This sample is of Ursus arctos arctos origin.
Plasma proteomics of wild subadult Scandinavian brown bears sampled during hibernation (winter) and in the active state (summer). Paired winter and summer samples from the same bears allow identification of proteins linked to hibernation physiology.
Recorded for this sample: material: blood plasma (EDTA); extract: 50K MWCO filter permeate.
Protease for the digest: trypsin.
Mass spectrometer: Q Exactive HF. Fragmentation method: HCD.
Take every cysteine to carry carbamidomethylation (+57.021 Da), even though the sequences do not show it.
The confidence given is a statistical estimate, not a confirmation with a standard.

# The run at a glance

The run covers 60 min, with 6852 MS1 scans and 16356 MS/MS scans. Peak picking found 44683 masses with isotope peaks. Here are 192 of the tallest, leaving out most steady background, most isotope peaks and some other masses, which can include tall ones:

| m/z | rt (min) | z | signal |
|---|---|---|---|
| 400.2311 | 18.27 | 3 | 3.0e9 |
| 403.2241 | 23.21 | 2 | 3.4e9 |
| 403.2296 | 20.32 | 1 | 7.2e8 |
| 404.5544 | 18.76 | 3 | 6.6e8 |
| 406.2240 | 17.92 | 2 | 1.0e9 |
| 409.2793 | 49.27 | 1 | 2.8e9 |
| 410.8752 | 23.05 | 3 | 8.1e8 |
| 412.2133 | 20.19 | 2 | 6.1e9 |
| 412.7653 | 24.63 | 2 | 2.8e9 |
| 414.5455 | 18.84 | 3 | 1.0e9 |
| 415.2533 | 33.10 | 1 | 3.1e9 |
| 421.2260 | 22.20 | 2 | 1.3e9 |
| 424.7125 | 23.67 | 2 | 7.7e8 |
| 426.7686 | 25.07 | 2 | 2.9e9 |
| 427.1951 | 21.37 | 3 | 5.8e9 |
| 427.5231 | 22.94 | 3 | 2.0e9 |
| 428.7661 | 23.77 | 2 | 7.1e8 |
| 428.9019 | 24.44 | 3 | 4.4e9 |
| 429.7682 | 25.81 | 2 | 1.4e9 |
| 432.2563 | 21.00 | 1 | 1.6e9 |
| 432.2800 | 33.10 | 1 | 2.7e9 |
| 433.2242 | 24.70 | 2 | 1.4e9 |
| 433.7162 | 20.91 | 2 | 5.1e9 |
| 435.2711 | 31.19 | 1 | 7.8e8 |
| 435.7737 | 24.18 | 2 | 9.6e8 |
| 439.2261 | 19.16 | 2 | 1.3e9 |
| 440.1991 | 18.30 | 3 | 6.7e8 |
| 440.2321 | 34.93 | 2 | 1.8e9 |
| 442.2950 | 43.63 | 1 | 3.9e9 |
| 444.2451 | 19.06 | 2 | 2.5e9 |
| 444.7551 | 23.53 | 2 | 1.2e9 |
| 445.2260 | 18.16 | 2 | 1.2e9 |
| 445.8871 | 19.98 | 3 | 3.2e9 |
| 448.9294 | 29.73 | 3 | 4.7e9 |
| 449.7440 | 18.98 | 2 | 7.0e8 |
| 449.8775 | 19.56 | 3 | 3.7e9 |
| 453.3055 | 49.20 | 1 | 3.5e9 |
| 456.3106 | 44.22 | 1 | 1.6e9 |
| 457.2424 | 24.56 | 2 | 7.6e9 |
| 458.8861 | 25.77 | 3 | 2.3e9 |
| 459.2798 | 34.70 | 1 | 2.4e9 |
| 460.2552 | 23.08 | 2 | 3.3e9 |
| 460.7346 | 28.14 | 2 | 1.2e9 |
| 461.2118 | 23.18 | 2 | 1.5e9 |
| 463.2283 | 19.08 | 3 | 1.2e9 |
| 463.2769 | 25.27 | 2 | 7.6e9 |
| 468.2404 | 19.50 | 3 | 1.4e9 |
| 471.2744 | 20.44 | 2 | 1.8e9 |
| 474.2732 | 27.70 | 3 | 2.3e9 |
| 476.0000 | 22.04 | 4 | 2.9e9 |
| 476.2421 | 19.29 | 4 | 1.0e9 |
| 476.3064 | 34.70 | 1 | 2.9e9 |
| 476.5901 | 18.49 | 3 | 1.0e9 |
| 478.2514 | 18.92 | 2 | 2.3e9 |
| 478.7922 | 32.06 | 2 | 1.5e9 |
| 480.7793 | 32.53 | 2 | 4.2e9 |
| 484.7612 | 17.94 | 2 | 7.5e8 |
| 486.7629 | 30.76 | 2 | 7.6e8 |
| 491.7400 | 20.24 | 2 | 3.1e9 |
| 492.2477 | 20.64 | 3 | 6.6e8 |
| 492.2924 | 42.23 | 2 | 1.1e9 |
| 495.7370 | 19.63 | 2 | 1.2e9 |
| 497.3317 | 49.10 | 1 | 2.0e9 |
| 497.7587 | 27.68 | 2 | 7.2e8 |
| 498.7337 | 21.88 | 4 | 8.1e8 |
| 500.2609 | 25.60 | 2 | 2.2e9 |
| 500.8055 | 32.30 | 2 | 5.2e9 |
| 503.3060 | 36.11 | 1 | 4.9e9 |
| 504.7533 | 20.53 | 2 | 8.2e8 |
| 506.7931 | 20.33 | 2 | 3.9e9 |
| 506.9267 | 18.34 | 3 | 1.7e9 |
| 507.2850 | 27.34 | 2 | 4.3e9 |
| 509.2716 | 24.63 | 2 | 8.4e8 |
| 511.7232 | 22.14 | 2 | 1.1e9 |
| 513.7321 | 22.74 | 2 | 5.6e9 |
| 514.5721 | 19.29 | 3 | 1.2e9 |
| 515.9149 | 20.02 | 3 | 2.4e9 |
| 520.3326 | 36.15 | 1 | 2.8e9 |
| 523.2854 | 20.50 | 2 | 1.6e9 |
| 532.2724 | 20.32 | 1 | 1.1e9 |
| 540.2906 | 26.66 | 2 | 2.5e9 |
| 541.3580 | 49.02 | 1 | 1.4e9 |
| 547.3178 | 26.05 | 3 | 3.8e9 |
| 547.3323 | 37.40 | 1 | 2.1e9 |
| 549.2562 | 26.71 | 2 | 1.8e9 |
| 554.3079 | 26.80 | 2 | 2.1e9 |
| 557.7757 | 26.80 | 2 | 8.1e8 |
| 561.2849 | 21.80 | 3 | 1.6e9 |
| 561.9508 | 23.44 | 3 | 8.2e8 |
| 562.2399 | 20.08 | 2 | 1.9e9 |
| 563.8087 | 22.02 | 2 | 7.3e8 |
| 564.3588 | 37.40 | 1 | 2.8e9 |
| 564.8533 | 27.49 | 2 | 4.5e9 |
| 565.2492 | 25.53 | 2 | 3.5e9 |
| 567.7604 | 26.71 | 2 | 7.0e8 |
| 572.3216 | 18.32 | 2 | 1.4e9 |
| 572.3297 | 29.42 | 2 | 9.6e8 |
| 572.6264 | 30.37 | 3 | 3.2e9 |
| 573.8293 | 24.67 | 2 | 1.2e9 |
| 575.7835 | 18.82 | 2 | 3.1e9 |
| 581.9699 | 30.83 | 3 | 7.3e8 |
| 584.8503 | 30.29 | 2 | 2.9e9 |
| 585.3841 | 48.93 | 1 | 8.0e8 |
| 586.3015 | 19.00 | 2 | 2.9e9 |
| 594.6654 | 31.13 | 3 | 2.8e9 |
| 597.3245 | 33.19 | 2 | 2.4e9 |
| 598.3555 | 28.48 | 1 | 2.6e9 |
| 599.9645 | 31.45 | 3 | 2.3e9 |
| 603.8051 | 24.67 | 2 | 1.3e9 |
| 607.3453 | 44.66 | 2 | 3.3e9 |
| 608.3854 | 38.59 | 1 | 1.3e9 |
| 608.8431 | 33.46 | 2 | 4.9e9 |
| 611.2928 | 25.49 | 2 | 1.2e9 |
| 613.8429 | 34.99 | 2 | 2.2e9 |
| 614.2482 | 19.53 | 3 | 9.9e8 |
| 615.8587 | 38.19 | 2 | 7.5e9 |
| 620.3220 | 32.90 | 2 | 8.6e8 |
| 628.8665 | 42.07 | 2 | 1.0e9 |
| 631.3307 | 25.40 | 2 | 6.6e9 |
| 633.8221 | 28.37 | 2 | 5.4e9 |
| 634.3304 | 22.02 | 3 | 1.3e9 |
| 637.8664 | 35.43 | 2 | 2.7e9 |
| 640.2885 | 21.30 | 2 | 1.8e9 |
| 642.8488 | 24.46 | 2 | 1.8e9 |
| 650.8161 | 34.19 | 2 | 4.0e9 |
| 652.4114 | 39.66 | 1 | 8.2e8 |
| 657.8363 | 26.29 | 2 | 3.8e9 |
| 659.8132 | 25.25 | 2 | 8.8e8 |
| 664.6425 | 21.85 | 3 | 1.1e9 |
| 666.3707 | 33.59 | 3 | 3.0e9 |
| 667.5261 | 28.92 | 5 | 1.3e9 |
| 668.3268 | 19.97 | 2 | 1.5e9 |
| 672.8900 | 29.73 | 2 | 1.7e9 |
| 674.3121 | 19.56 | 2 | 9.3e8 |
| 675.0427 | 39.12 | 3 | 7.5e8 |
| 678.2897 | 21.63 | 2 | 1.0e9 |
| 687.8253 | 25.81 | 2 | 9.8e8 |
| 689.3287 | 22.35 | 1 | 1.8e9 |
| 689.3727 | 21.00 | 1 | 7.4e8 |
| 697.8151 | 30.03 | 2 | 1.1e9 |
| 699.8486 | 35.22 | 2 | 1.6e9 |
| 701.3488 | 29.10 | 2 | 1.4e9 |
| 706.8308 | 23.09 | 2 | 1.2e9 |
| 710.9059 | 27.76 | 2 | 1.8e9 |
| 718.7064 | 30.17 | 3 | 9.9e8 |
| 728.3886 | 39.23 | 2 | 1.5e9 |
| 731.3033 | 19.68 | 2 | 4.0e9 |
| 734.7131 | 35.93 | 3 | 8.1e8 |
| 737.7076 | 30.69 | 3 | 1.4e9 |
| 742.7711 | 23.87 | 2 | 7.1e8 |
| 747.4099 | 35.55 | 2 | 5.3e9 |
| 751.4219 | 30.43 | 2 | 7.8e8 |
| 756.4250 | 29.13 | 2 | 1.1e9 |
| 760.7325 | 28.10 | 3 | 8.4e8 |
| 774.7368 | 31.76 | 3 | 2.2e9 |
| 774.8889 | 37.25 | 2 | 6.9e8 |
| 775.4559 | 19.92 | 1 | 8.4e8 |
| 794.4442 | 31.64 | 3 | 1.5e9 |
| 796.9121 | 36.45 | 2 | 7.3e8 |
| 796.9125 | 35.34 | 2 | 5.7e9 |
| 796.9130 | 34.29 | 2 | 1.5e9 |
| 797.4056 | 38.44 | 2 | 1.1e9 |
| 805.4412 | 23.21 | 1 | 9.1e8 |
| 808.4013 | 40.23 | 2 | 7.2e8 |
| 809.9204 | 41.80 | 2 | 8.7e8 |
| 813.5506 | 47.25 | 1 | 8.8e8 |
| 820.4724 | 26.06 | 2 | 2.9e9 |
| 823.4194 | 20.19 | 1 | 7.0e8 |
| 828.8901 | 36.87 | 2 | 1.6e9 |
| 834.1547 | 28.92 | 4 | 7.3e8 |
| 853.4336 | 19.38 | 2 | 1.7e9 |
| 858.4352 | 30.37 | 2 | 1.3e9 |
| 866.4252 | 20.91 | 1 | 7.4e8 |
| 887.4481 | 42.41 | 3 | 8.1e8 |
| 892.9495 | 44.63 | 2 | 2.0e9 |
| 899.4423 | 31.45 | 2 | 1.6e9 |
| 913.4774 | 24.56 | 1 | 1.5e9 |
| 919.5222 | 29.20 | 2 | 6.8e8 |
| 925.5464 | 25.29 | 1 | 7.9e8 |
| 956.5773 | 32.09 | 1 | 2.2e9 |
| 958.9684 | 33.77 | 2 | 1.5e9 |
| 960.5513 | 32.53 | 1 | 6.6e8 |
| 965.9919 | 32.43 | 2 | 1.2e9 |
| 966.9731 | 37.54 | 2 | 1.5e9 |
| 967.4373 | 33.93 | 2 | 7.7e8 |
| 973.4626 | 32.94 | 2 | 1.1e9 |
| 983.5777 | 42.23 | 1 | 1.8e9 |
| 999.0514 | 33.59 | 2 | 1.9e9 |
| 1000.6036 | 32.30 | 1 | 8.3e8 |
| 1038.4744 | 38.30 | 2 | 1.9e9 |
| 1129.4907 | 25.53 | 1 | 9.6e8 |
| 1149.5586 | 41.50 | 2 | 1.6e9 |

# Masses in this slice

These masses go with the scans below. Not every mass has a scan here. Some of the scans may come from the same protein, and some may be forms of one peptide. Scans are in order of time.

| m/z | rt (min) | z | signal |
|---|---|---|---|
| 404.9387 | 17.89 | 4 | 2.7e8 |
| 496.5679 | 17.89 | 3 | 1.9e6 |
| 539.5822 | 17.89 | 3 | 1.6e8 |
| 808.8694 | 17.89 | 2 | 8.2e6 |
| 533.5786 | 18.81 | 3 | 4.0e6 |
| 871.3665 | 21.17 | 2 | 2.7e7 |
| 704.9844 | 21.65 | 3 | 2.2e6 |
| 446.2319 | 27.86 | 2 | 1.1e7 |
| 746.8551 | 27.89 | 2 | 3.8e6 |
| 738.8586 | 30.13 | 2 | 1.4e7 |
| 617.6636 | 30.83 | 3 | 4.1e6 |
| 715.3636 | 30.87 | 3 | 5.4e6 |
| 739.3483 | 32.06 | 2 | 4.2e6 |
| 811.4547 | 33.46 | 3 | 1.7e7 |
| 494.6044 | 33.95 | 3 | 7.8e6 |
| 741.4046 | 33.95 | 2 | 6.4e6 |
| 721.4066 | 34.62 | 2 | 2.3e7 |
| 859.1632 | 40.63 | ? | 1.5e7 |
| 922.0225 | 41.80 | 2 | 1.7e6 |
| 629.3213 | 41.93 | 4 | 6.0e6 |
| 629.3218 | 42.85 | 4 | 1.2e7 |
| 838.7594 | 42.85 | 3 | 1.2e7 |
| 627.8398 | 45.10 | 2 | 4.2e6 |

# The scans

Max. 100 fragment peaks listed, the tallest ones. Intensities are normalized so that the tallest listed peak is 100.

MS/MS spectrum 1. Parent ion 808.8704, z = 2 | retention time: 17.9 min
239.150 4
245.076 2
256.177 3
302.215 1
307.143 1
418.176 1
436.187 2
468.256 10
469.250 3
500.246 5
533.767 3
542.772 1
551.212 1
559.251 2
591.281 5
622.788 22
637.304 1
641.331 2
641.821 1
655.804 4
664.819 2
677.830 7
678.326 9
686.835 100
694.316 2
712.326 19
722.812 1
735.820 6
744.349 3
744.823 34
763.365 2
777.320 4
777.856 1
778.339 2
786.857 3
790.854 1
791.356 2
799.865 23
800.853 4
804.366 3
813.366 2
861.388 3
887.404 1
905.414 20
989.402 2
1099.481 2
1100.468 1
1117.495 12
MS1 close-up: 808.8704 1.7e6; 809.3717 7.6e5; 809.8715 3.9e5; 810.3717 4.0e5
Likeliest peptide: EDVRPDTPRDECK [0.99]
From: Serotransferrin (TF, A0A452RUE7, Ursus americanus)
Peaks accounted for:
mz,ion
245.076,b2
256.177,internal-VR
307.143,y2
418.176,y3-H2O
436.187,y3
468.256,internal-DVRP
500.246,b4
533.767,b9^2
551.212,y4
559.251,y9^2
591.281,b10^2
637.304,y10^2
655.804,b11^2
677.830,y11-H2O^2
678.326,y11-NH3^2
686.835,y11^2
694.316,b6-H2O
712.326,b6
735.820,b12^2
744.349,y12^2
799.865,p-H2O^2
804.366,y6
813.366,b7
887.404,y7-H2O
905.414,y7
1099.481,y9-H2O
1100.468,y9-NH3
1117.495,y9

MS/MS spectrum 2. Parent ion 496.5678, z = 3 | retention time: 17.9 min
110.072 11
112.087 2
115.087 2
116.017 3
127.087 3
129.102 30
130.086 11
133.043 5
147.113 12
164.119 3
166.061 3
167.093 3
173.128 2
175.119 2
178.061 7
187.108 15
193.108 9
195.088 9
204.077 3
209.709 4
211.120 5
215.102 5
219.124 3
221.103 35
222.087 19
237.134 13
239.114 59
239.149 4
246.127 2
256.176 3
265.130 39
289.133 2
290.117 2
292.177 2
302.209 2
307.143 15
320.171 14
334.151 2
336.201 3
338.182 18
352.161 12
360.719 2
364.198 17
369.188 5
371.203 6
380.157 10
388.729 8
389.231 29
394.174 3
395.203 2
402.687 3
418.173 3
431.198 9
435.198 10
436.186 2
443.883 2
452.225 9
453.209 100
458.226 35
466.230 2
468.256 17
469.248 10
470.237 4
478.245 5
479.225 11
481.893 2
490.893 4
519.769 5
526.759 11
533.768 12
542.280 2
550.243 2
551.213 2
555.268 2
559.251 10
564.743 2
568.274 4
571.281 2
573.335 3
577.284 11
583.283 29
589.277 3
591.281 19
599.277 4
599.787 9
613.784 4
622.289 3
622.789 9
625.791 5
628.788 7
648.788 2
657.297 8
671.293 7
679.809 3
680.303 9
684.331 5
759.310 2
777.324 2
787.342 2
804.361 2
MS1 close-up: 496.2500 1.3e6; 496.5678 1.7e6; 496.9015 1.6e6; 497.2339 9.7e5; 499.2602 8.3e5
Relative to scan 1, the neutral mass is about 129.04 Da lighter. The two peak together, so the shorter may have broken off the longer in the ion source. Shared peaks include that scan's y2, y3, y4, y6 and y9^2. Shifted by that mass, divided by the ion's charge: scan 1's b4 to 371.203 (b3 here), b6 to 583.283 (b5 here), b7 to 684.331 (b6 here), b9^2 to 469.248 (b8^2 here), b10^2 to 526.759 (b9^2 here).
Likeliest peptide: DVRPDTPRDECK [0.99]
From: Serotransferrin (TF, A0A452RUE7, Ursus americanus)
Peaks accounted for:
mz,ion
112.087,imm. R-NH3
129.102,y1-H2O
130.086,y1-NH3
133.043,imm. C(cam)
147.113,y1
187.108,a2
215.102,b2
289.133,y2-H2O
290.117,y2-NH3
307.143,y2
369.188,internal-RPD
371.203,b3
394.174,y6-NH3^2
402.687,y6^2
418.173,y3-H2O
436.186,y3
453.209,y7^2
458.226,y11^3
468.256,b4
469.248,b8^2
470.237,internal-RPDT
490.893,p-NH3^3
526.759,b9^2
550.243,y9-H2O^2
551.213,y4
559.251,y9^2
583.283,b5
591.281,b10^2
628.788,y10-NH3^2
671.293,b11^2
684.331,b6
787.342,y6-NH3
804.361,y6

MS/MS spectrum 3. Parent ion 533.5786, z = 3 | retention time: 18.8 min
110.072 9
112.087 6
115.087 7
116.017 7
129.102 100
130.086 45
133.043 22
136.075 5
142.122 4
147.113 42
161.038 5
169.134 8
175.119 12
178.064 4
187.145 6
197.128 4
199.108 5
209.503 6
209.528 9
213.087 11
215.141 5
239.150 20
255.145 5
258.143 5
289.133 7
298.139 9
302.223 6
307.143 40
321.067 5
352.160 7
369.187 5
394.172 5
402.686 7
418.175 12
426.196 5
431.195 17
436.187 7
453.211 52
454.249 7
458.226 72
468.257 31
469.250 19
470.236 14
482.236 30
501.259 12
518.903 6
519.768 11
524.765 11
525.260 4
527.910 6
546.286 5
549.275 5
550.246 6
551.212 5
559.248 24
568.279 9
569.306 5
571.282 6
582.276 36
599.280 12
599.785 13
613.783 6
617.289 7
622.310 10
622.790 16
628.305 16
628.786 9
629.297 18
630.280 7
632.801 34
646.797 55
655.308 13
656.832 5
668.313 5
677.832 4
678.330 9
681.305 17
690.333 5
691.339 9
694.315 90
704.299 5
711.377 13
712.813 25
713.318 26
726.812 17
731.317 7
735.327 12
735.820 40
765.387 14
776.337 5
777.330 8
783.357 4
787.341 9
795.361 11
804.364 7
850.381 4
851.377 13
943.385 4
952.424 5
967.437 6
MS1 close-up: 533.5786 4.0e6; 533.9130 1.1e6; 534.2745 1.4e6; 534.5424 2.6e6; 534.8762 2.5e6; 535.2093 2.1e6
Relative to scan 1, the neutral mass is about 18.01 Da lighter. Shared peaks include scan 1's y2, y3, y4 and y6. Shifted by that mass, divided by the ion's charge: that scan's b6 to 694.315, b7 to 795.361, b9^2 to 524.765, b10^2 to 582.276, b11^2 to 646.797.
Likeliest peptide: EDVRPD[-18.0106]TPRDECK [0.75] or ED[-18.0106]VRPDTPRDECK [0.05]
Too few site-determining ions to place the modification firmly.
From: Serotransferrin (TF, A0A452RUE7, Ursus americanus), if the peptide is right
Peaks accounted for under the best match:
mz,ion
112.087,imm. R-NH3
129.102,y1-H2O
130.086,y1-NH3
133.043,imm. C(cam)
147.113,y1
289.133,y2-H2O
307.143,y2
369.187,internal-PRD
394.172,y6-NH3^2
402.686,y6^2
418.175,y3-H2O
436.187,y3
453.211,y7^2
468.257,internal-DVRP
470.236,internal-TPRD
482.236,b4-H2O
524.765,b9^2
549.275,internal-PD[-18.0106]TPR
550.246,y9^2
551.212,y4
582.276,b10^2
646.797,b11^2
677.832,y11^2
694.315,b6
726.812,b12^2
787.341,y6-NH3
795.361,b7
804.364,y6

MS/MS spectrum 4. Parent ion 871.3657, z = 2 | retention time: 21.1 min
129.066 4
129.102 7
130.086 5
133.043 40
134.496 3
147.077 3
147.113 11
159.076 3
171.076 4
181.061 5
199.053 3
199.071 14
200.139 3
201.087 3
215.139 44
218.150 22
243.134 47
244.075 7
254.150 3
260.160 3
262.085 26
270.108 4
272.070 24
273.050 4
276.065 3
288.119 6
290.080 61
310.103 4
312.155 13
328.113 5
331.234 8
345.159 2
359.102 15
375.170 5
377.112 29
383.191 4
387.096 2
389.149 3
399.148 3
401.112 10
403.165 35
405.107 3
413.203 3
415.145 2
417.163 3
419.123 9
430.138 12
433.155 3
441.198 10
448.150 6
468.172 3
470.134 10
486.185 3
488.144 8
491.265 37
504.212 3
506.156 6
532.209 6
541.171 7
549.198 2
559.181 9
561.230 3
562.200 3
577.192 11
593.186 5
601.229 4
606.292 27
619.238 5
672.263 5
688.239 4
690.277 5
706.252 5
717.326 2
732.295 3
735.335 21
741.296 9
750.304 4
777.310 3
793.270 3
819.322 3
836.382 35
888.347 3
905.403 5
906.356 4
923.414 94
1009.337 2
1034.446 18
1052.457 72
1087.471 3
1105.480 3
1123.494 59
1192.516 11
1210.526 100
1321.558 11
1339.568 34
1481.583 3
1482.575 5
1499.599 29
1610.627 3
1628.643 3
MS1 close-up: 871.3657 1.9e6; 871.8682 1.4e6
Likeliest peptide: IECESAESTEDCIAK [0.99]
From: Serotransferrin (TF, A0A452RUE7, Ursus americanus)
Peaks accounted for:
mz,ion
129.102,y1-H2O
130.086,y1-NH3
133.043,imm. C(cam)
147.113,y1
159.076,internal-SA
200.139,y2-H2O
201.087,internal-AE
215.139,a2
218.150,y2
243.134,b2
262.085,internal-EC-CO
270.108,internal-ESA-H2O
272.070,internal-EC-H2O
276.065,internal-DC
288.119,internal-ESA
290.080,internal-EC
331.234,y3
345.159,internal-CIA
359.102,internal-CES-H2O
375.170,a3
377.112,internal-CES
387.096,internal-EDC-H2O
389.149,internal-DCI
401.112,internal-ECE-H2O
403.165,b3
405.107,internal-EDC
417.163,internal-ESAE
419.123,internal-ECE
433.155,internal-STED
448.150,internal-CESA
491.265,y4
504.212,a4
506.156,internal-ECES
532.209,b4
601.229,b5-H2O
606.292,y5
619.238,b5
672.263,b6-H2O
690.277,b6
717.326,y6-H2O
735.335,y6
741.296,y13-H2O^2
750.304,y13^2
819.322,b7
836.382,y7
888.347,b8-H2O
905.403,y8-H2O
906.356,b8
923.414,y8
1034.446,y9-H2O
1052.457,y9
1105.480,y10-H2O
1123.494,y10
1192.516,y11-H2O
1210.526,y11
1321.558,y12-H2O
1339.568,y12
1481.583,y13-H2O
1482.575,y13-NH3
1499.599,y13
1610.627,y14-H2O
1628.643,y14

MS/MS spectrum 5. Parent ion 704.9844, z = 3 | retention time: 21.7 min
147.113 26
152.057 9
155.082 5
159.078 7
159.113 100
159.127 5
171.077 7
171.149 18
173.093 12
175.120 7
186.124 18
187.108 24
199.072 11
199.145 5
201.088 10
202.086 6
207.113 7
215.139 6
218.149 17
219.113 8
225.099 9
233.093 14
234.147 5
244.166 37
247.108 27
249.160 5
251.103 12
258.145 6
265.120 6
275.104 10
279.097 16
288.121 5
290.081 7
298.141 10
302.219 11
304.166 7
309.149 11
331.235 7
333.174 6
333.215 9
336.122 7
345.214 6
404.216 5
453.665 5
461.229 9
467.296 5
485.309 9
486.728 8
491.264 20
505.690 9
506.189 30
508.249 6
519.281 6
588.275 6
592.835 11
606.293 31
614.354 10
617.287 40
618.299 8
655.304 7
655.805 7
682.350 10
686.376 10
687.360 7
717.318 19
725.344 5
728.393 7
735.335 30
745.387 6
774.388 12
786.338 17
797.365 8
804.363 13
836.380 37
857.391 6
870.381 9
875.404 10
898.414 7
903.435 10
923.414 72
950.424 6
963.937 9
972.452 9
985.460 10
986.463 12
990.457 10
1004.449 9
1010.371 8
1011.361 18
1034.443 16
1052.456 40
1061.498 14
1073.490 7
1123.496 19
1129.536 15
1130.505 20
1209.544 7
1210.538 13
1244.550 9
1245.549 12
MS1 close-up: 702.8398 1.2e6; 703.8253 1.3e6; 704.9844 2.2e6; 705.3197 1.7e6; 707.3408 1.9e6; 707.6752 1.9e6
Relative to scan 4, this peptide measures about 371.21 Da heavier. Recurring here: that scan's y4, y5, y6, y7, y8, y9, y10 and y11. Shifted by that mass: scan 4's b2 to 614.354 (b6 here), b3 to 774.388 (b7 here), b4 to 903.435 (b8 here), b5 to 990.457 (b9 here), b6 to 1061.498 (b10 here).
Likeliest peptide: SVGKIECESAESTEDCIAK [0.99]
From: Serotransferrin (TF, A0A452RUE7, Ursus americanus)
Peaks accounted for:
mz,ion
147.113,y1
159.078,internal-SA
159.113,a2
173.093,internal-AE-CO
186.124,internal-GK
187.108,b2
201.088,internal-AE
218.149,y2
288.121,internal-ESA
290.081,internal-EC
331.235,y3
467.296,b5-H2O
485.309,b5
486.728,b9-H2O^2
491.264,y4
588.275,y5-H2O
606.293,y5
614.354,b6
717.318,y6-H2O
735.335,y6
774.388,b7
836.380,y7
903.435,b8
923.414,y8
963.937,y17^2
972.452,b9-H2O
990.457,b9
1004.449,y18-H2O^2
1034.443,y9-H2O
1052.456,y9
1061.498,b10
1123.496,y10
1210.538,y11

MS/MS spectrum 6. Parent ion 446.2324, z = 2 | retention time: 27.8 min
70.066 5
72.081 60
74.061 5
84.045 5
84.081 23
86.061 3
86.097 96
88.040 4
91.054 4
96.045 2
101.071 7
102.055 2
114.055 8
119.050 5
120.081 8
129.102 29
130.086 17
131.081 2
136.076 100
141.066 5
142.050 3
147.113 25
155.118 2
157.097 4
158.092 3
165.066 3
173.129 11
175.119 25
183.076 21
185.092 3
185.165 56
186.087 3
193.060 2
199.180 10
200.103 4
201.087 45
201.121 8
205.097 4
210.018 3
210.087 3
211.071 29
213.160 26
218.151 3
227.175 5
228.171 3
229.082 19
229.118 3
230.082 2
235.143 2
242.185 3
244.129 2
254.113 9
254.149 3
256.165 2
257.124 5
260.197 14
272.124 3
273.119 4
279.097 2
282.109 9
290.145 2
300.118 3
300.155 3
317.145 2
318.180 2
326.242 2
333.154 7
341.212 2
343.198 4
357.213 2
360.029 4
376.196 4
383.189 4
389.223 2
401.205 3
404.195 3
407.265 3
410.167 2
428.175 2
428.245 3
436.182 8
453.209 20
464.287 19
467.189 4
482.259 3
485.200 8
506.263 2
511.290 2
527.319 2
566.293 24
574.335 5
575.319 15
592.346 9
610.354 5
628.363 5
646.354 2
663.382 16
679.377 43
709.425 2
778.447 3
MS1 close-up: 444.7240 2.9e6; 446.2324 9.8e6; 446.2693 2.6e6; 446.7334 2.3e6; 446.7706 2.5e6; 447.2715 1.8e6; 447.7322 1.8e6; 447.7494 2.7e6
Likeliest peptide: [+26.0157]-DSAQGFLK [0.80]
From: Serotransferrin (TF, A0A452RUE7, Ursus americanus), if the peptide is right
Peaks accounted for:
mz,ion
84.045,imm. Q-NH3
84.081,imm. K-NH3
86.097,imm. L/I
88.040,imm. D
101.071,imm. Q
114.055,a1
120.081,imm. F
129.102,y1-H2O
130.086,y1-NH3
142.050,b1
147.113,y1
201.087,a2
211.071,b2-H2O
229.082,b2
242.185,y2-H2O
257.124,internal-AQG
260.197,y2
272.124,a3
282.109,b3-H2O
300.118,b3
318.180,internal-GFL
333.154,internal-QGF
404.195,internal-AQGF
407.265,y3
410.167,b4-H2O
428.175,b4
464.287,y4
467.189,b5-H2O
485.200,b5
575.319,y5-NH3
592.346,y5
646.354,y6-NH3
663.382,y6

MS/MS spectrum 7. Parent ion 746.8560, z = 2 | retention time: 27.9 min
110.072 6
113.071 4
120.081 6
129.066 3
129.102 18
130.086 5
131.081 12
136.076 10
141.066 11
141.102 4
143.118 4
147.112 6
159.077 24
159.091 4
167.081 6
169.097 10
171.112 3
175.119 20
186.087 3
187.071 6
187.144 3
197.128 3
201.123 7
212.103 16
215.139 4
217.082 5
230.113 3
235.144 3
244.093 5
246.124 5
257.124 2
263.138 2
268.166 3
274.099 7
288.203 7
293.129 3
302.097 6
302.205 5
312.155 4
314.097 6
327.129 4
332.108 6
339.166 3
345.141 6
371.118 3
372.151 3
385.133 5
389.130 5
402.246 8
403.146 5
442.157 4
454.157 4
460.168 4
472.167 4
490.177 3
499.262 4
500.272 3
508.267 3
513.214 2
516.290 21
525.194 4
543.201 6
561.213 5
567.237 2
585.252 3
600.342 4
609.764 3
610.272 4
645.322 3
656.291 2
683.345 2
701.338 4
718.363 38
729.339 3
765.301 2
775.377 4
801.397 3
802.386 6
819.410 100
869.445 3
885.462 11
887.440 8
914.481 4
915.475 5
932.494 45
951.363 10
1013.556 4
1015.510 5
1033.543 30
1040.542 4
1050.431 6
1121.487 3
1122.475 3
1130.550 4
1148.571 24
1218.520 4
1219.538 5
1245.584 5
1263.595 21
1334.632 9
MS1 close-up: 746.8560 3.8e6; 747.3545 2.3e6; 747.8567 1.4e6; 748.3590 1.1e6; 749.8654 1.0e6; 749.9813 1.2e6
Likeliest peptide: ASADDTLTW[+15.9949]NNLR [0.90]
From: Serotransferrin (TF, A0A452RUE7, Ursus americanus)
Peaks accounted for:
mz,ion
131.081,a2
141.066,b2-H2O
159.077,b2
159.091,imm. W
175.119,y1
187.071,internal-AD
187.144,internal-TL-CO
197.128,internal-TL-H2O
212.103,b3-H2O
215.139,internal-TL
217.082,internal-DT
230.113,b3
288.203,y2
302.097,internal-ADD
314.097,internal-DDT-H2O
327.129,b4-H2O
332.108,internal-DDT
345.141,b4
389.130,internal-SADD
402.246,y3
403.146,internal-ADDT
442.157,b5-H2O
460.168,b5
499.262,y4-NH3
508.267,y8-H2O^2
516.290,y4
543.201,b6-H2O
561.213,b6
656.291,b7-H2O
701.338,y5-NH3
718.363,y5
801.397,y6-H2O
802.386,y6-NH3
819.410,y6
914.481,y7-H2O
915.475,y7-NH3
932.494,y7
1033.543,y8
1130.550,y9-H2O
1148.571,y9
1245.584,y10-H2O
1263.595,y10
1334.632,y11

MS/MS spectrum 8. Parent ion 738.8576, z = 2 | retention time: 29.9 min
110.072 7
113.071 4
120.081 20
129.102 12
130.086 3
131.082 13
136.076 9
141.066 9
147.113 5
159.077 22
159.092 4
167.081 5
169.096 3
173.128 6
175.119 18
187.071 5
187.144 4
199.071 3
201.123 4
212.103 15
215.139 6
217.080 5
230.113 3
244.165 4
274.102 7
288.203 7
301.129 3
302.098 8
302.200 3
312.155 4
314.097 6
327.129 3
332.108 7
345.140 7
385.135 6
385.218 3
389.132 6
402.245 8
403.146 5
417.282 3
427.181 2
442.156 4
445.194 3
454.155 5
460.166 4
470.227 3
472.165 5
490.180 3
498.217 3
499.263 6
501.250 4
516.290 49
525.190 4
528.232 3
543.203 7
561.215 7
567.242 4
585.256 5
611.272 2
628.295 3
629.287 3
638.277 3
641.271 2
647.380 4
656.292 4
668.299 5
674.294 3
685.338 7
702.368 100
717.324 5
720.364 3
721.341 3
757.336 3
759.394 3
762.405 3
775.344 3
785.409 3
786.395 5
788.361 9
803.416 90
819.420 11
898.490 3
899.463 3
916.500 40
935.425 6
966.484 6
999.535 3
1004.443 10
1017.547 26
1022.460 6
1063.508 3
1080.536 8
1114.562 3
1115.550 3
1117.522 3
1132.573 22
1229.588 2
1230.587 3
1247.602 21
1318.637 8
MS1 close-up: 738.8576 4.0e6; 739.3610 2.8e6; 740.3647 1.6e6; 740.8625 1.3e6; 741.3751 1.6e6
Against scan 7, this peptide measures about 16.00 Da lighter. The peaks in common include that scan's b3, b4, b5, b6, y1, y2, y3 and y4. Moved by the same mass: scan 7's y5 to 702.368, y6 to 803.416, y7 to 916.500, y8 to 1017.547, y9 to 1132.573.
Likeliest peptide: ASADDTLTWNNLR [0.99]
From: Serotransferrin (TF, A0A452RUE7, Ursus americanus)
Peaks accounted for:
mz,ion
131.082,a2
141.066,b2-H2O
159.077,b2
159.092,imm. W
175.119,y1
187.071,internal-AD
187.144,internal-TL-CO
199.071,internal-DT-H2O
212.103,b3-H2O
215.139,internal-TL
217.080,internal-DT
230.113,b3
274.102,internal-SAD
288.203,y2
301.129,internal-WN
302.098,internal-ADD
314.097,internal-DDT-H2O
327.129,b4-H2O
332.108,internal-DDT
345.140,b4
385.218,y3-NH3
389.132,internal-SADD
402.245,y3
403.146,internal-ADDT
442.156,b5-H2O
445.194,internal-DDTL
460.166,b5
499.263,y4-NH3
516.290,y4
543.203,b6-H2O
561.215,b6
656.292,b7-H2O
674.294,b7
685.338,y5-NH3
702.368,y5
757.336,b8-H2O
775.344,b8
785.409,y6-H2O
786.395,y6-NH3
803.416,y6
898.490,y7-H2O
916.500,y7
999.535,y8-H2O
1017.547,y8
1114.562,y9-H2O
1115.550,y9-NH3
1132.573,y9
1229.588,y10-H2O
1230.587,y10-H2O+i
1247.602,y10
1318.637,y11

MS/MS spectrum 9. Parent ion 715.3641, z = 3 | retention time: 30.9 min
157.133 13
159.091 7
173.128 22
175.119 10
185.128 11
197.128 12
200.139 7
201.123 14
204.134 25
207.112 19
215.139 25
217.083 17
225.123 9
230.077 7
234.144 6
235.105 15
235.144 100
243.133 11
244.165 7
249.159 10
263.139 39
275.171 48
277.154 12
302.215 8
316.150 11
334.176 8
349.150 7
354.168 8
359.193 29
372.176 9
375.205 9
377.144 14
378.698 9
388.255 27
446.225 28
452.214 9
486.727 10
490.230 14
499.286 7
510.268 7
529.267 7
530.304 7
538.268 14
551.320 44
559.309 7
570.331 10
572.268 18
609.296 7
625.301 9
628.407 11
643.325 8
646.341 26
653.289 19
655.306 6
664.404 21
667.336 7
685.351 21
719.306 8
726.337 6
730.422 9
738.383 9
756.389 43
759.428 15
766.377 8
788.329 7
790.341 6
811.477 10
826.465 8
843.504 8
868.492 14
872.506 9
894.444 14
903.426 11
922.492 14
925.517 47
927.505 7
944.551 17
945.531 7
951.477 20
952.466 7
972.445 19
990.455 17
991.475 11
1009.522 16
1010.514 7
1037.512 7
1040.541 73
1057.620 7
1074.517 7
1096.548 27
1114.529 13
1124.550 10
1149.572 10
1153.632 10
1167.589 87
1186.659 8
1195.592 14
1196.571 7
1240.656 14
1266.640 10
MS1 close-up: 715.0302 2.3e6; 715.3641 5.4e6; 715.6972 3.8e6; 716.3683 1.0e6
Likeliest peptide: IAKGEADAM[+15.9949]SLDGGFIYIAGK as its M+1 isotope [0.99]
From: Serotransferrin (TF, A0A452RUE7, Ursus americanus)
Peaks accounted for:
mz,ion
157.133,a2
185.128,b2
204.134,y2
230.077,internal-DGG
275.171,y3
277.154,b6-NH3^2
316.150,internal-SLD
334.176,b7-H2O^2
375.205,internal-GGFI
377.144,internal-DGGF
378.698,b8^2
388.255,y4
452.214,b9^2
486.727,b10-H2O^2
499.286,b5
551.320,y5
664.404,y6
667.336,b7-H2O
685.351,b7
738.383,b8-H2O
756.389,b8
811.477,y7
868.492,y8
903.426,b9
925.517,y9
972.445,b10-H2O
990.455,b10
1040.541,y10
1153.632,y11
1240.656,y12

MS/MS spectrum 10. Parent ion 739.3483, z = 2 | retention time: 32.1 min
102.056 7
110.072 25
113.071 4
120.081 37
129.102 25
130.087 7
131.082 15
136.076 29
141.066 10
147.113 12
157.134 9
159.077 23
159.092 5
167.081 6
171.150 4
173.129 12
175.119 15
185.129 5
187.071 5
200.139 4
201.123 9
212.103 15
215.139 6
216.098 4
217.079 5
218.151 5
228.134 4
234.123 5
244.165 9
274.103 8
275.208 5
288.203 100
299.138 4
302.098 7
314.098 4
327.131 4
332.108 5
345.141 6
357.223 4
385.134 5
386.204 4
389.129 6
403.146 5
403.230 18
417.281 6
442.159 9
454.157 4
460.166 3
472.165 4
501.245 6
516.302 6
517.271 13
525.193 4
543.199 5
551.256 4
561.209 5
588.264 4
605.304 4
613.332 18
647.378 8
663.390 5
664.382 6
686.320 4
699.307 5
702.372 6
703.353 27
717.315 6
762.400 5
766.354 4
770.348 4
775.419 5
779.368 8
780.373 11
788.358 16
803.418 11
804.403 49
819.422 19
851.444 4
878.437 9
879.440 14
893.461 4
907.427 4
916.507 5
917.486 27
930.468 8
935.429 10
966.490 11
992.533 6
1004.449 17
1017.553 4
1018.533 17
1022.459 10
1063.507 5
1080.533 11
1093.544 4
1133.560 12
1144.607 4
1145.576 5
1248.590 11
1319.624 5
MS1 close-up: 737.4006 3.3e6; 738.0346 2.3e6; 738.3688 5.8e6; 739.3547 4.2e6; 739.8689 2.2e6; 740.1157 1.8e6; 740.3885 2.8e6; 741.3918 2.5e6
Against scan 8, this peptide measures about 0.98 Da heavier. The peaks in common include that scan's b2, b4, b5, y1 and y2. Shifted by that mass: scan 8's y3 to 403.230, y4 to 517.271, y5 to 703.353, y6 to 804.403, y7 to 917.486.
Likeliest peptide: ASADDTLTWNN[+0.9840]LR [0.99]
From: Serotransferrin (TF, A0A452RUE7, Ursus americanus)
Peaks accounted for:
mz,ion
131.082,a2
141.066,b2-H2O
159.077,b2
159.092,imm. W
175.119,y1
187.071,internal-AD
212.103,b3-H2O
215.139,internal-TL
274.103,internal-SAD
288.203,y2
302.098,internal-ADD
314.098,internal-DDT-H2O
327.131,b4-H2O
332.108,internal-DDT
345.141,b4
386.204,y3-NH3
389.129,internal-SADD
403.146,internal-ADDT
403.230,y3
442.159,b5-H2O
460.166,b5
517.271,y4
686.320,y5-NH3
703.353,y5
804.403,y6
917.486,y7
1018.533,y8
1133.560,y9
1248.590,y10
1319.624,y11

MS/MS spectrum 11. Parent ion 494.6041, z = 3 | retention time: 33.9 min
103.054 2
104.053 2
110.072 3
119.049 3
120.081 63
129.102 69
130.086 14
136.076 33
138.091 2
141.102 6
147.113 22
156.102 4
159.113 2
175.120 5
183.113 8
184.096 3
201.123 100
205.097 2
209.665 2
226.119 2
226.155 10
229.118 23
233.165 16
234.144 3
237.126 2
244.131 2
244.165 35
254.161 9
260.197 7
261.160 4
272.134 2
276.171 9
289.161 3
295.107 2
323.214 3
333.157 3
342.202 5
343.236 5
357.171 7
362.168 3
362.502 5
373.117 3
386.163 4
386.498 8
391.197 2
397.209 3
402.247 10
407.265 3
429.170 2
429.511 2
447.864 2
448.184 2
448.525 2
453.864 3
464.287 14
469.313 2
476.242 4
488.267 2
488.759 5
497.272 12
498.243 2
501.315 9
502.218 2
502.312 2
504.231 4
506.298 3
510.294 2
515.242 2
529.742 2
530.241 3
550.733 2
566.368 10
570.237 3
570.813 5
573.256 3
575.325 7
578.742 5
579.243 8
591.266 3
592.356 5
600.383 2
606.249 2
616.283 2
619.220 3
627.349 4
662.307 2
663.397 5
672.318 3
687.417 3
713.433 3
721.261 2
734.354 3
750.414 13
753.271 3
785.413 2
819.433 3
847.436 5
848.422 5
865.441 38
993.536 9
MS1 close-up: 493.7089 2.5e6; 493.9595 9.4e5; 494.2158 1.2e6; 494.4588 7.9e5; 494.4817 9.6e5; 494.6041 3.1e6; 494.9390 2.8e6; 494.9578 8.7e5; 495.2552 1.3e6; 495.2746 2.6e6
Likeliest peptide: DLLFKDSAQGFLK [0.99]
From: Serotransferrin (TF, A0A452RUE7, Ursus americanus)
Peaks accounted for:
mz,ion
120.081,imm. F
129.102,y1-H2O
130.086,y1-NH3
147.113,y1
201.123,a2
205.097,internal-GF
229.118,b2
233.165,internal-LF-CO
244.131,internal-KD
260.197,y2
261.160,internal-LF
276.171,internal-FK
333.157,internal-QGF
342.202,b3
391.197,internal-FKD
407.265,y3
464.287,y4
488.267,y9-H2O^2
488.759,y9-NH3^2
497.272,y9^2
627.349,y11^2
750.414,y7
819.433,b7
847.436,y8-H2O
848.422,y8-NH3
865.441,y8
993.536,y9

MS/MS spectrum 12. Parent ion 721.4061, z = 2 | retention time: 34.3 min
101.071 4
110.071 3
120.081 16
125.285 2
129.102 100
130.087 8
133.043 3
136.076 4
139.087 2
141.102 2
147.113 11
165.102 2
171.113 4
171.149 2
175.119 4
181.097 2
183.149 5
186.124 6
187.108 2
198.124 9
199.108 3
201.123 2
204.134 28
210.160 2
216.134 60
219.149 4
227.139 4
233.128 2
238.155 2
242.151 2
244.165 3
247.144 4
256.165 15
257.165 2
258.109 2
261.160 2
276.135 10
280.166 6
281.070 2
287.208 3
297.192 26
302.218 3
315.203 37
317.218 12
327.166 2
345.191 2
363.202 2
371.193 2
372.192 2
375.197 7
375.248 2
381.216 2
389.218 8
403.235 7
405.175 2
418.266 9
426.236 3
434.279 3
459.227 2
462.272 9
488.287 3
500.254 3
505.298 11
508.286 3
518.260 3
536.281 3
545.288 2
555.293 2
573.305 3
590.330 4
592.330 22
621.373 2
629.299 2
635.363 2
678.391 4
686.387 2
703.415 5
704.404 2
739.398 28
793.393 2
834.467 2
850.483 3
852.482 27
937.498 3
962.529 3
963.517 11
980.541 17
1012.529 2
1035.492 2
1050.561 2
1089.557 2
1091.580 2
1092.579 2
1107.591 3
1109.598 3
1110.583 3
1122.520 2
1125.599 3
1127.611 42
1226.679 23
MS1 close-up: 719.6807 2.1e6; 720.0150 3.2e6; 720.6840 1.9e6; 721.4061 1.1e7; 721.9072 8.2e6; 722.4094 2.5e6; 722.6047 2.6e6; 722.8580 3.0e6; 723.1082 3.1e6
Likeliest peptide: SKVFQLFSSTLGK [0.99]
From: Serotransferrin (TF, A0A452RUE7, Ursus americanus)
Peaks accounted for:
mz,ion
101.071,imm. Q
120.081,imm. F
129.102,y1-H2O
130.087,y1-NH3
147.113,y1
171.113,internal-LG
186.124,y2-H2O
187.108,y2-NH3
198.124,b2-H2O
199.108,b2-NH3
204.134,y2
216.134,b2
219.149,internal-VF-CO
242.151,internal-QL
247.144,internal-VF
261.160,internal-LF
276.135,internal-FQ
287.208,a3
297.192,b3-H2O
315.203,b3
317.218,y3
389.218,internal-FQL
418.266,y4
434.279,a4
462.272,b4
488.287,internal-VFQL
505.298,y5
573.305,b5-NH3
590.330,b5
592.330,y6
686.387,b6-NH3
703.415,b6
739.398,y7
834.467,y8-H2O
850.483,b7
852.482,y8
962.529,y9-H2O
963.517,y9-NH3
980.541,y9
1107.591,b10-H2O
1109.598,y10-H2O
1110.583,y10-NH3
1125.599,b10
1127.611,y10
1226.679,y11

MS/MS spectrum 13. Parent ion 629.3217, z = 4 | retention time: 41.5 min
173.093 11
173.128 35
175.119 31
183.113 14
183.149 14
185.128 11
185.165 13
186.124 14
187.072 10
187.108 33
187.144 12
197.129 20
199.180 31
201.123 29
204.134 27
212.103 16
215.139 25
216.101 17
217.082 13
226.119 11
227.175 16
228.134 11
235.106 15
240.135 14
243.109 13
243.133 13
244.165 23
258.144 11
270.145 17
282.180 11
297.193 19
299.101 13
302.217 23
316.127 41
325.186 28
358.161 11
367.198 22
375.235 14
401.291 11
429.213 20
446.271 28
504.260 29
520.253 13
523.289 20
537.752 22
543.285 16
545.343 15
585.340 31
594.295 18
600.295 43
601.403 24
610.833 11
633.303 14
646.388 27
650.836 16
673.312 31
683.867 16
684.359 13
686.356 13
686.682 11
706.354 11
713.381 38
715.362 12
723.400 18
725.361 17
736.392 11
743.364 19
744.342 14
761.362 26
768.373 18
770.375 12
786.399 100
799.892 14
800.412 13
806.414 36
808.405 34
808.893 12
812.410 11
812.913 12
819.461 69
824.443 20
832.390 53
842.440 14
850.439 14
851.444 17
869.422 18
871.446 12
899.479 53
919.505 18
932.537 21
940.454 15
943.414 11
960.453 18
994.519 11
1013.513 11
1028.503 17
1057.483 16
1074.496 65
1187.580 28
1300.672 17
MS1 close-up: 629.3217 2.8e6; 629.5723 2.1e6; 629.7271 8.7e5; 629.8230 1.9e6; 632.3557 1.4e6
Likeliest peptide: SVGGKEDLIWELLNQAQEHYGK [0.99]
From: Serotransferrin (TF, A0A452RUE7, Ursus americanus)
Peaks accounted for:
mz,ion
186.124,y2-H2O
187.108,b2
204.134,y2
226.119,b3-H2O
358.161,internal-EDL
367.198,y3
429.213,internal-IWE
504.260,y4
537.752,y9^2
543.285,b10^2
594.295,y10^2
633.303,y5
650.836,y11^2
673.312,b7
706.354,y12-H2O^2
715.362,y12^2
761.362,y6
786.399,b8
799.892,y13-NH3^2
808.405,y13^2
832.390,y7
899.479,b9
960.453,y8
1074.496,y9
1187.580,y10
1300.672,y11

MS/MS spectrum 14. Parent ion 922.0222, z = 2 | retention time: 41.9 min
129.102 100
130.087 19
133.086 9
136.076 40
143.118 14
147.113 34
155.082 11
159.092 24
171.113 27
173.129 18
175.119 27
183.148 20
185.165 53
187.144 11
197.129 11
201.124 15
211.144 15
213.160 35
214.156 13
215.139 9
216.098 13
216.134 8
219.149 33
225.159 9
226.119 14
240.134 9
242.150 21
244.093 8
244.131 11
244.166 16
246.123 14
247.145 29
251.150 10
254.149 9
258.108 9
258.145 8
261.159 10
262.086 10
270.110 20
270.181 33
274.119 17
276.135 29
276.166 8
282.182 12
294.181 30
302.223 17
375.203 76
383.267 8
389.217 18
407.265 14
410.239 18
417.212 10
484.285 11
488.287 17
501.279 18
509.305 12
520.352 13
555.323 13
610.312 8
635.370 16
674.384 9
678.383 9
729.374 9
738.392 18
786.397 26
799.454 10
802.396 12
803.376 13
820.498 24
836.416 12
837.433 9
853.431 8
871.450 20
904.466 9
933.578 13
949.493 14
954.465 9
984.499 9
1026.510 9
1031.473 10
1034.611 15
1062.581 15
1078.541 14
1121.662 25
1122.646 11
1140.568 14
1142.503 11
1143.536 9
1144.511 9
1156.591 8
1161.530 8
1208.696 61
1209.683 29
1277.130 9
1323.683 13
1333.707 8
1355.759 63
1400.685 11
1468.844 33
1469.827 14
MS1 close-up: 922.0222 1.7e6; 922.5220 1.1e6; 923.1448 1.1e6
Likeliest peptide: VFQLFSSTLGKDLLFK [0.99]
From: Serotransferrin (TF, A0A452RUE7, Ursus americanus)
Peaks accounted for:
mz,ion
129.102,y1-H2O
130.087,y1-NH3
147.113,y1
219.149,a2
247.145,b2
294.181,y2
375.203,b3
389.217,internal-FQL
407.265,y3
488.287,b4
509.305,y9-NH3^2
520.352,y4
635.370,y5
678.383,y12^2
820.498,y7
933.578,y8
1121.662,y10
1208.696,y11
1323.683,b12
1355.759,y12
1468.844,y13

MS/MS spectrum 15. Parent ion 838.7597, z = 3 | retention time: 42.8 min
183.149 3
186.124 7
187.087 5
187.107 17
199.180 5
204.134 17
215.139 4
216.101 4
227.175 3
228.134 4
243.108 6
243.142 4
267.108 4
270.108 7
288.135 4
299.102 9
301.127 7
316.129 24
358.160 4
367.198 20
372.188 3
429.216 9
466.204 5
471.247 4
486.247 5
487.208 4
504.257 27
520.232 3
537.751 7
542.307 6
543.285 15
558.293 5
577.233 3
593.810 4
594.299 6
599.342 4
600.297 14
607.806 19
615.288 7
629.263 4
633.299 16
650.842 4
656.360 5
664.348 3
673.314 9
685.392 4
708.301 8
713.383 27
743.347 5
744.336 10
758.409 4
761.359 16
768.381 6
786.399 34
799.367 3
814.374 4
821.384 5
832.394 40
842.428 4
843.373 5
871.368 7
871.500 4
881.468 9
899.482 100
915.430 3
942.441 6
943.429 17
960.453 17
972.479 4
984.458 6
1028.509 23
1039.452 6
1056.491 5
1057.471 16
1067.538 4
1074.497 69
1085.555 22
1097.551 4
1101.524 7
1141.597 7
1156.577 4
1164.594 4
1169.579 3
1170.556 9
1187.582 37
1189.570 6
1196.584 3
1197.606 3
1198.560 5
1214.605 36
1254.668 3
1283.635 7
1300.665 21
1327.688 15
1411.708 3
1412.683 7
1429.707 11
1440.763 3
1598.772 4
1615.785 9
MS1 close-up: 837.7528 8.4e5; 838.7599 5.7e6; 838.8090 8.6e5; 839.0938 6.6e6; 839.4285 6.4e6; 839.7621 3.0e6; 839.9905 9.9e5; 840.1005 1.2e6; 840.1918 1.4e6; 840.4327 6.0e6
The same neutral mass as scan 13, in a different charge state. Shared peaks include scan 13's y7, y8, y9, y9^2, y10, y10^2, y11 and y11^2.
Likeliest peptide: SVGGKEDLIWELLNQAQEHYGK [0.99]
From: Serotransferrin (TF, A0A452RUE7, Ursus americanus)
Peaks accounted for:
mz,ion
186.124,y2-H2O
187.107,b2
199.180,internal-LI-CO
204.134,y2
227.175,internal-LI
228.134,internal-LN
243.108,internal-NQ
267.108,internal-EH
288.135,internal-WE-CO
301.127,internal-HY
316.129,internal-WE
358.160,internal-EDL
367.198,y3
372.188,internal-GGKE
429.216,internal-IWE
466.204,internal-AQEH
471.247,internal-EDLI
486.247,y4-H2O
504.257,y4
537.751,y9^2
543.285,b10^2
558.293,b6
594.299,y10^2
607.806,b11^2
615.288,y5-H2O
633.299,y5
650.842,y11^2
664.348,b12^2
673.314,b7
743.347,y6-H2O
744.336,y6-NH3
758.409,a8
761.359,y6
768.381,b8-H2O
786.399,b8
832.394,y7
881.468,b9-H2O
899.482,b9
942.441,y8-H2O
943.429,y8-NH3
960.453,y8
1056.491,y9-H2O
1057.471,y9-NH3
1074.497,y9
1085.555,b10
1164.594,y20^2
1169.579,y10-H2O
1170.556,y10-NH3
1187.582,y10
1196.584,b11-H2O
1214.605,b11
1283.635,y11-NH3
1300.665,y11
1327.688,b12
1411.708,y12-H2O
1412.683,y12-NH3
1429.707,y12
1440.763,b13
1598.772,y13-NH3
1615.785,y13

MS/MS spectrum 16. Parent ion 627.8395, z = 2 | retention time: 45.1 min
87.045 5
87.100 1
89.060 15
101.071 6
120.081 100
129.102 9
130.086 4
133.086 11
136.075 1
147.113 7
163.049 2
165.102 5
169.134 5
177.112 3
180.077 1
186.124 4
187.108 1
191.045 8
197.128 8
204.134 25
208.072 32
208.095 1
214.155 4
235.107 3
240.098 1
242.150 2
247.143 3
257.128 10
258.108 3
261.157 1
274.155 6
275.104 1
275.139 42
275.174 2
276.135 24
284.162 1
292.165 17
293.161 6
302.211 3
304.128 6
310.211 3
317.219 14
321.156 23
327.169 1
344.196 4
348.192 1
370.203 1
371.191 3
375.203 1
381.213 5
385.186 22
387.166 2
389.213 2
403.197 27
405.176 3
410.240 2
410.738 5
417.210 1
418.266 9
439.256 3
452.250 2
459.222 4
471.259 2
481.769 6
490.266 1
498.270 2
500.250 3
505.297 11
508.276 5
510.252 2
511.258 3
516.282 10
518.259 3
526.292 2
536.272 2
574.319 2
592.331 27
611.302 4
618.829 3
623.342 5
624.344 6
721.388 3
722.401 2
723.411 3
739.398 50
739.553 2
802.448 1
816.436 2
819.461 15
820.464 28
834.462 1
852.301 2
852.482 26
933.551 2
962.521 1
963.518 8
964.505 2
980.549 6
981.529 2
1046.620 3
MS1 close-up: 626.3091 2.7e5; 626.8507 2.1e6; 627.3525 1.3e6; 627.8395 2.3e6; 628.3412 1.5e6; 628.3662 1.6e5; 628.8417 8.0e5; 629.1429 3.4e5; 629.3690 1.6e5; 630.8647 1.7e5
Against scan 12, the neutral mass is about 187.13 Da lighter. Shared peaks include scan 12's y2, y3, y4, y5, y6, y7, y8 and y9. Shifted by that mass: that scan's b4 to 275.139 (b2 here), b5 to 403.197 (b3 here), b6 to 516.282 (b4 here).
Likeliest peptide: [+27.9949]-VFQLFSSTLGK [0.65]
From: Serotransferrin (TF, A0A452RUE7, Ursus americanus), if the peptide is right
Peaks accounted for:
mz,ion
101.071,imm. Q
120.081,imm. F
129.102,y1-H2O
130.086,y1-NH3
147.113,y1
186.124,y2-H2O
187.108,y2-NH3
204.134,y2
214.155,internal-QL-CO
235.107,internal-FS
242.150,internal-QL
247.143,a2
257.128,b2-H2O
261.157,internal-LF
275.139,b2
276.135,internal-FQ
317.219,y3
348.192,internal-LFS
370.203,y7^2
375.203,a3
385.186,b3-H2O
403.197,b3
418.266,y4
481.769,y9-H2O^2
498.270,b4-H2O
505.297,y5
516.282,b4
574.319,y6-H2O
592.331,y6
618.829,p-H2O^2
721.388,y7-H2O
739.398,y7
852.482,y8
963.518,y9-NH3
980.549,y9

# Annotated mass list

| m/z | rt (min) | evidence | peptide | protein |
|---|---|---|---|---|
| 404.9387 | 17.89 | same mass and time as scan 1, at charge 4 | EDVRPDTPRDECK | Serotransferrin (A0A452RUE7) |
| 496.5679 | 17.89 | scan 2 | DVRPDTPRDECK | Serotransferrin (A0A452RUE7) |
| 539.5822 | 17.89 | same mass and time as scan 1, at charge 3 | EDVRPDTPRDECK | Serotransferrin (A0A452RUE7) |
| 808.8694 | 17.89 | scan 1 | EDVRPDTPRDECK | Serotransferrin (A0A452RUE7) |
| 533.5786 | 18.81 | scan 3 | EDVRPD[-18.0106]TPRDECK (uncertain) | Serotransferrin (A0A452RUE7), if the peptide is right |
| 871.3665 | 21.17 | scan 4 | IECESAESTEDCIAK | Serotransferrin (A0A452RUE7) |
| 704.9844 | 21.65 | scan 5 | SVGKIECESAESTEDCIAK | Serotransferrin (A0A452RUE7) |
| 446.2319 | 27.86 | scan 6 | [+26.0157]-DSAQGFLK (uncertain) | Serotransferrin (A0A452RUE7), if the peptide is right |
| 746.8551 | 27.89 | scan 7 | ASADDTLTW[+15.9949]NNLR | Serotransferrin (A0A452RUE7) |
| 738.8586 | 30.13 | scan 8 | ASADDTLTWNNLR | Serotransferrin (A0A452RUE7) |
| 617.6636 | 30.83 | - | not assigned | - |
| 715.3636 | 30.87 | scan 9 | IAKGEADAM[+15.9949]SLDGGFIYIAGK as its M+1 isotope | Serotransferrin (A0A452RUE7) |
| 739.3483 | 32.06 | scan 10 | ASADDTLTWNN[+0.9840]LR | Serotransferrin (A0A452RUE7) |
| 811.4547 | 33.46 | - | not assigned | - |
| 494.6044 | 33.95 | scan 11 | DLLFKDSAQGFLK | Serotransferrin (A0A452RUE7) |
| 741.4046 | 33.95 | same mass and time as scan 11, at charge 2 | DLLFKDSAQGFLK | Serotransferrin (A0A452RUE7) |
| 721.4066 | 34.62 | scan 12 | SKVFQLFSSTLGK | Serotransferrin (A0A452RUE7) |
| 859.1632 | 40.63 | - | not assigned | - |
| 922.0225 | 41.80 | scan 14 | VFQLFSSTLGKDLLFK | Serotransferrin (A0A452RUE7) |
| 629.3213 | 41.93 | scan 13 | SVGGKEDLIWELLNQAQEHYGK | Serotransferrin (A0A452RUE7) |
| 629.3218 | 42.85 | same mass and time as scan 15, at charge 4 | SVGGKEDLIWELLNQAQEHYGK | Serotransferrin (A0A452RUE7) |
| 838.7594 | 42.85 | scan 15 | SVGGKEDLIWELLNQAQEHYGK | Serotransferrin (A0A452RUE7) |
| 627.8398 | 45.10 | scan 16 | [+27.9949]-VFQLFSSTLGK (uncertain) | Serotransferrin (A0A452RUE7), if the peptide is right |

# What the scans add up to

- Scans 1, 2, 4, 5, 7, 8, 9, 10, 11, 12, 13, 14 and 15: 10 peptides of Serotransferrin (TF, A0A452RUE7, Ursus americanus). These scans cover residues 280-301, 304-329, 353-365, 387-426 and 460-472 of its 709 residues. Scans 3, 6 and 16 may belong here too.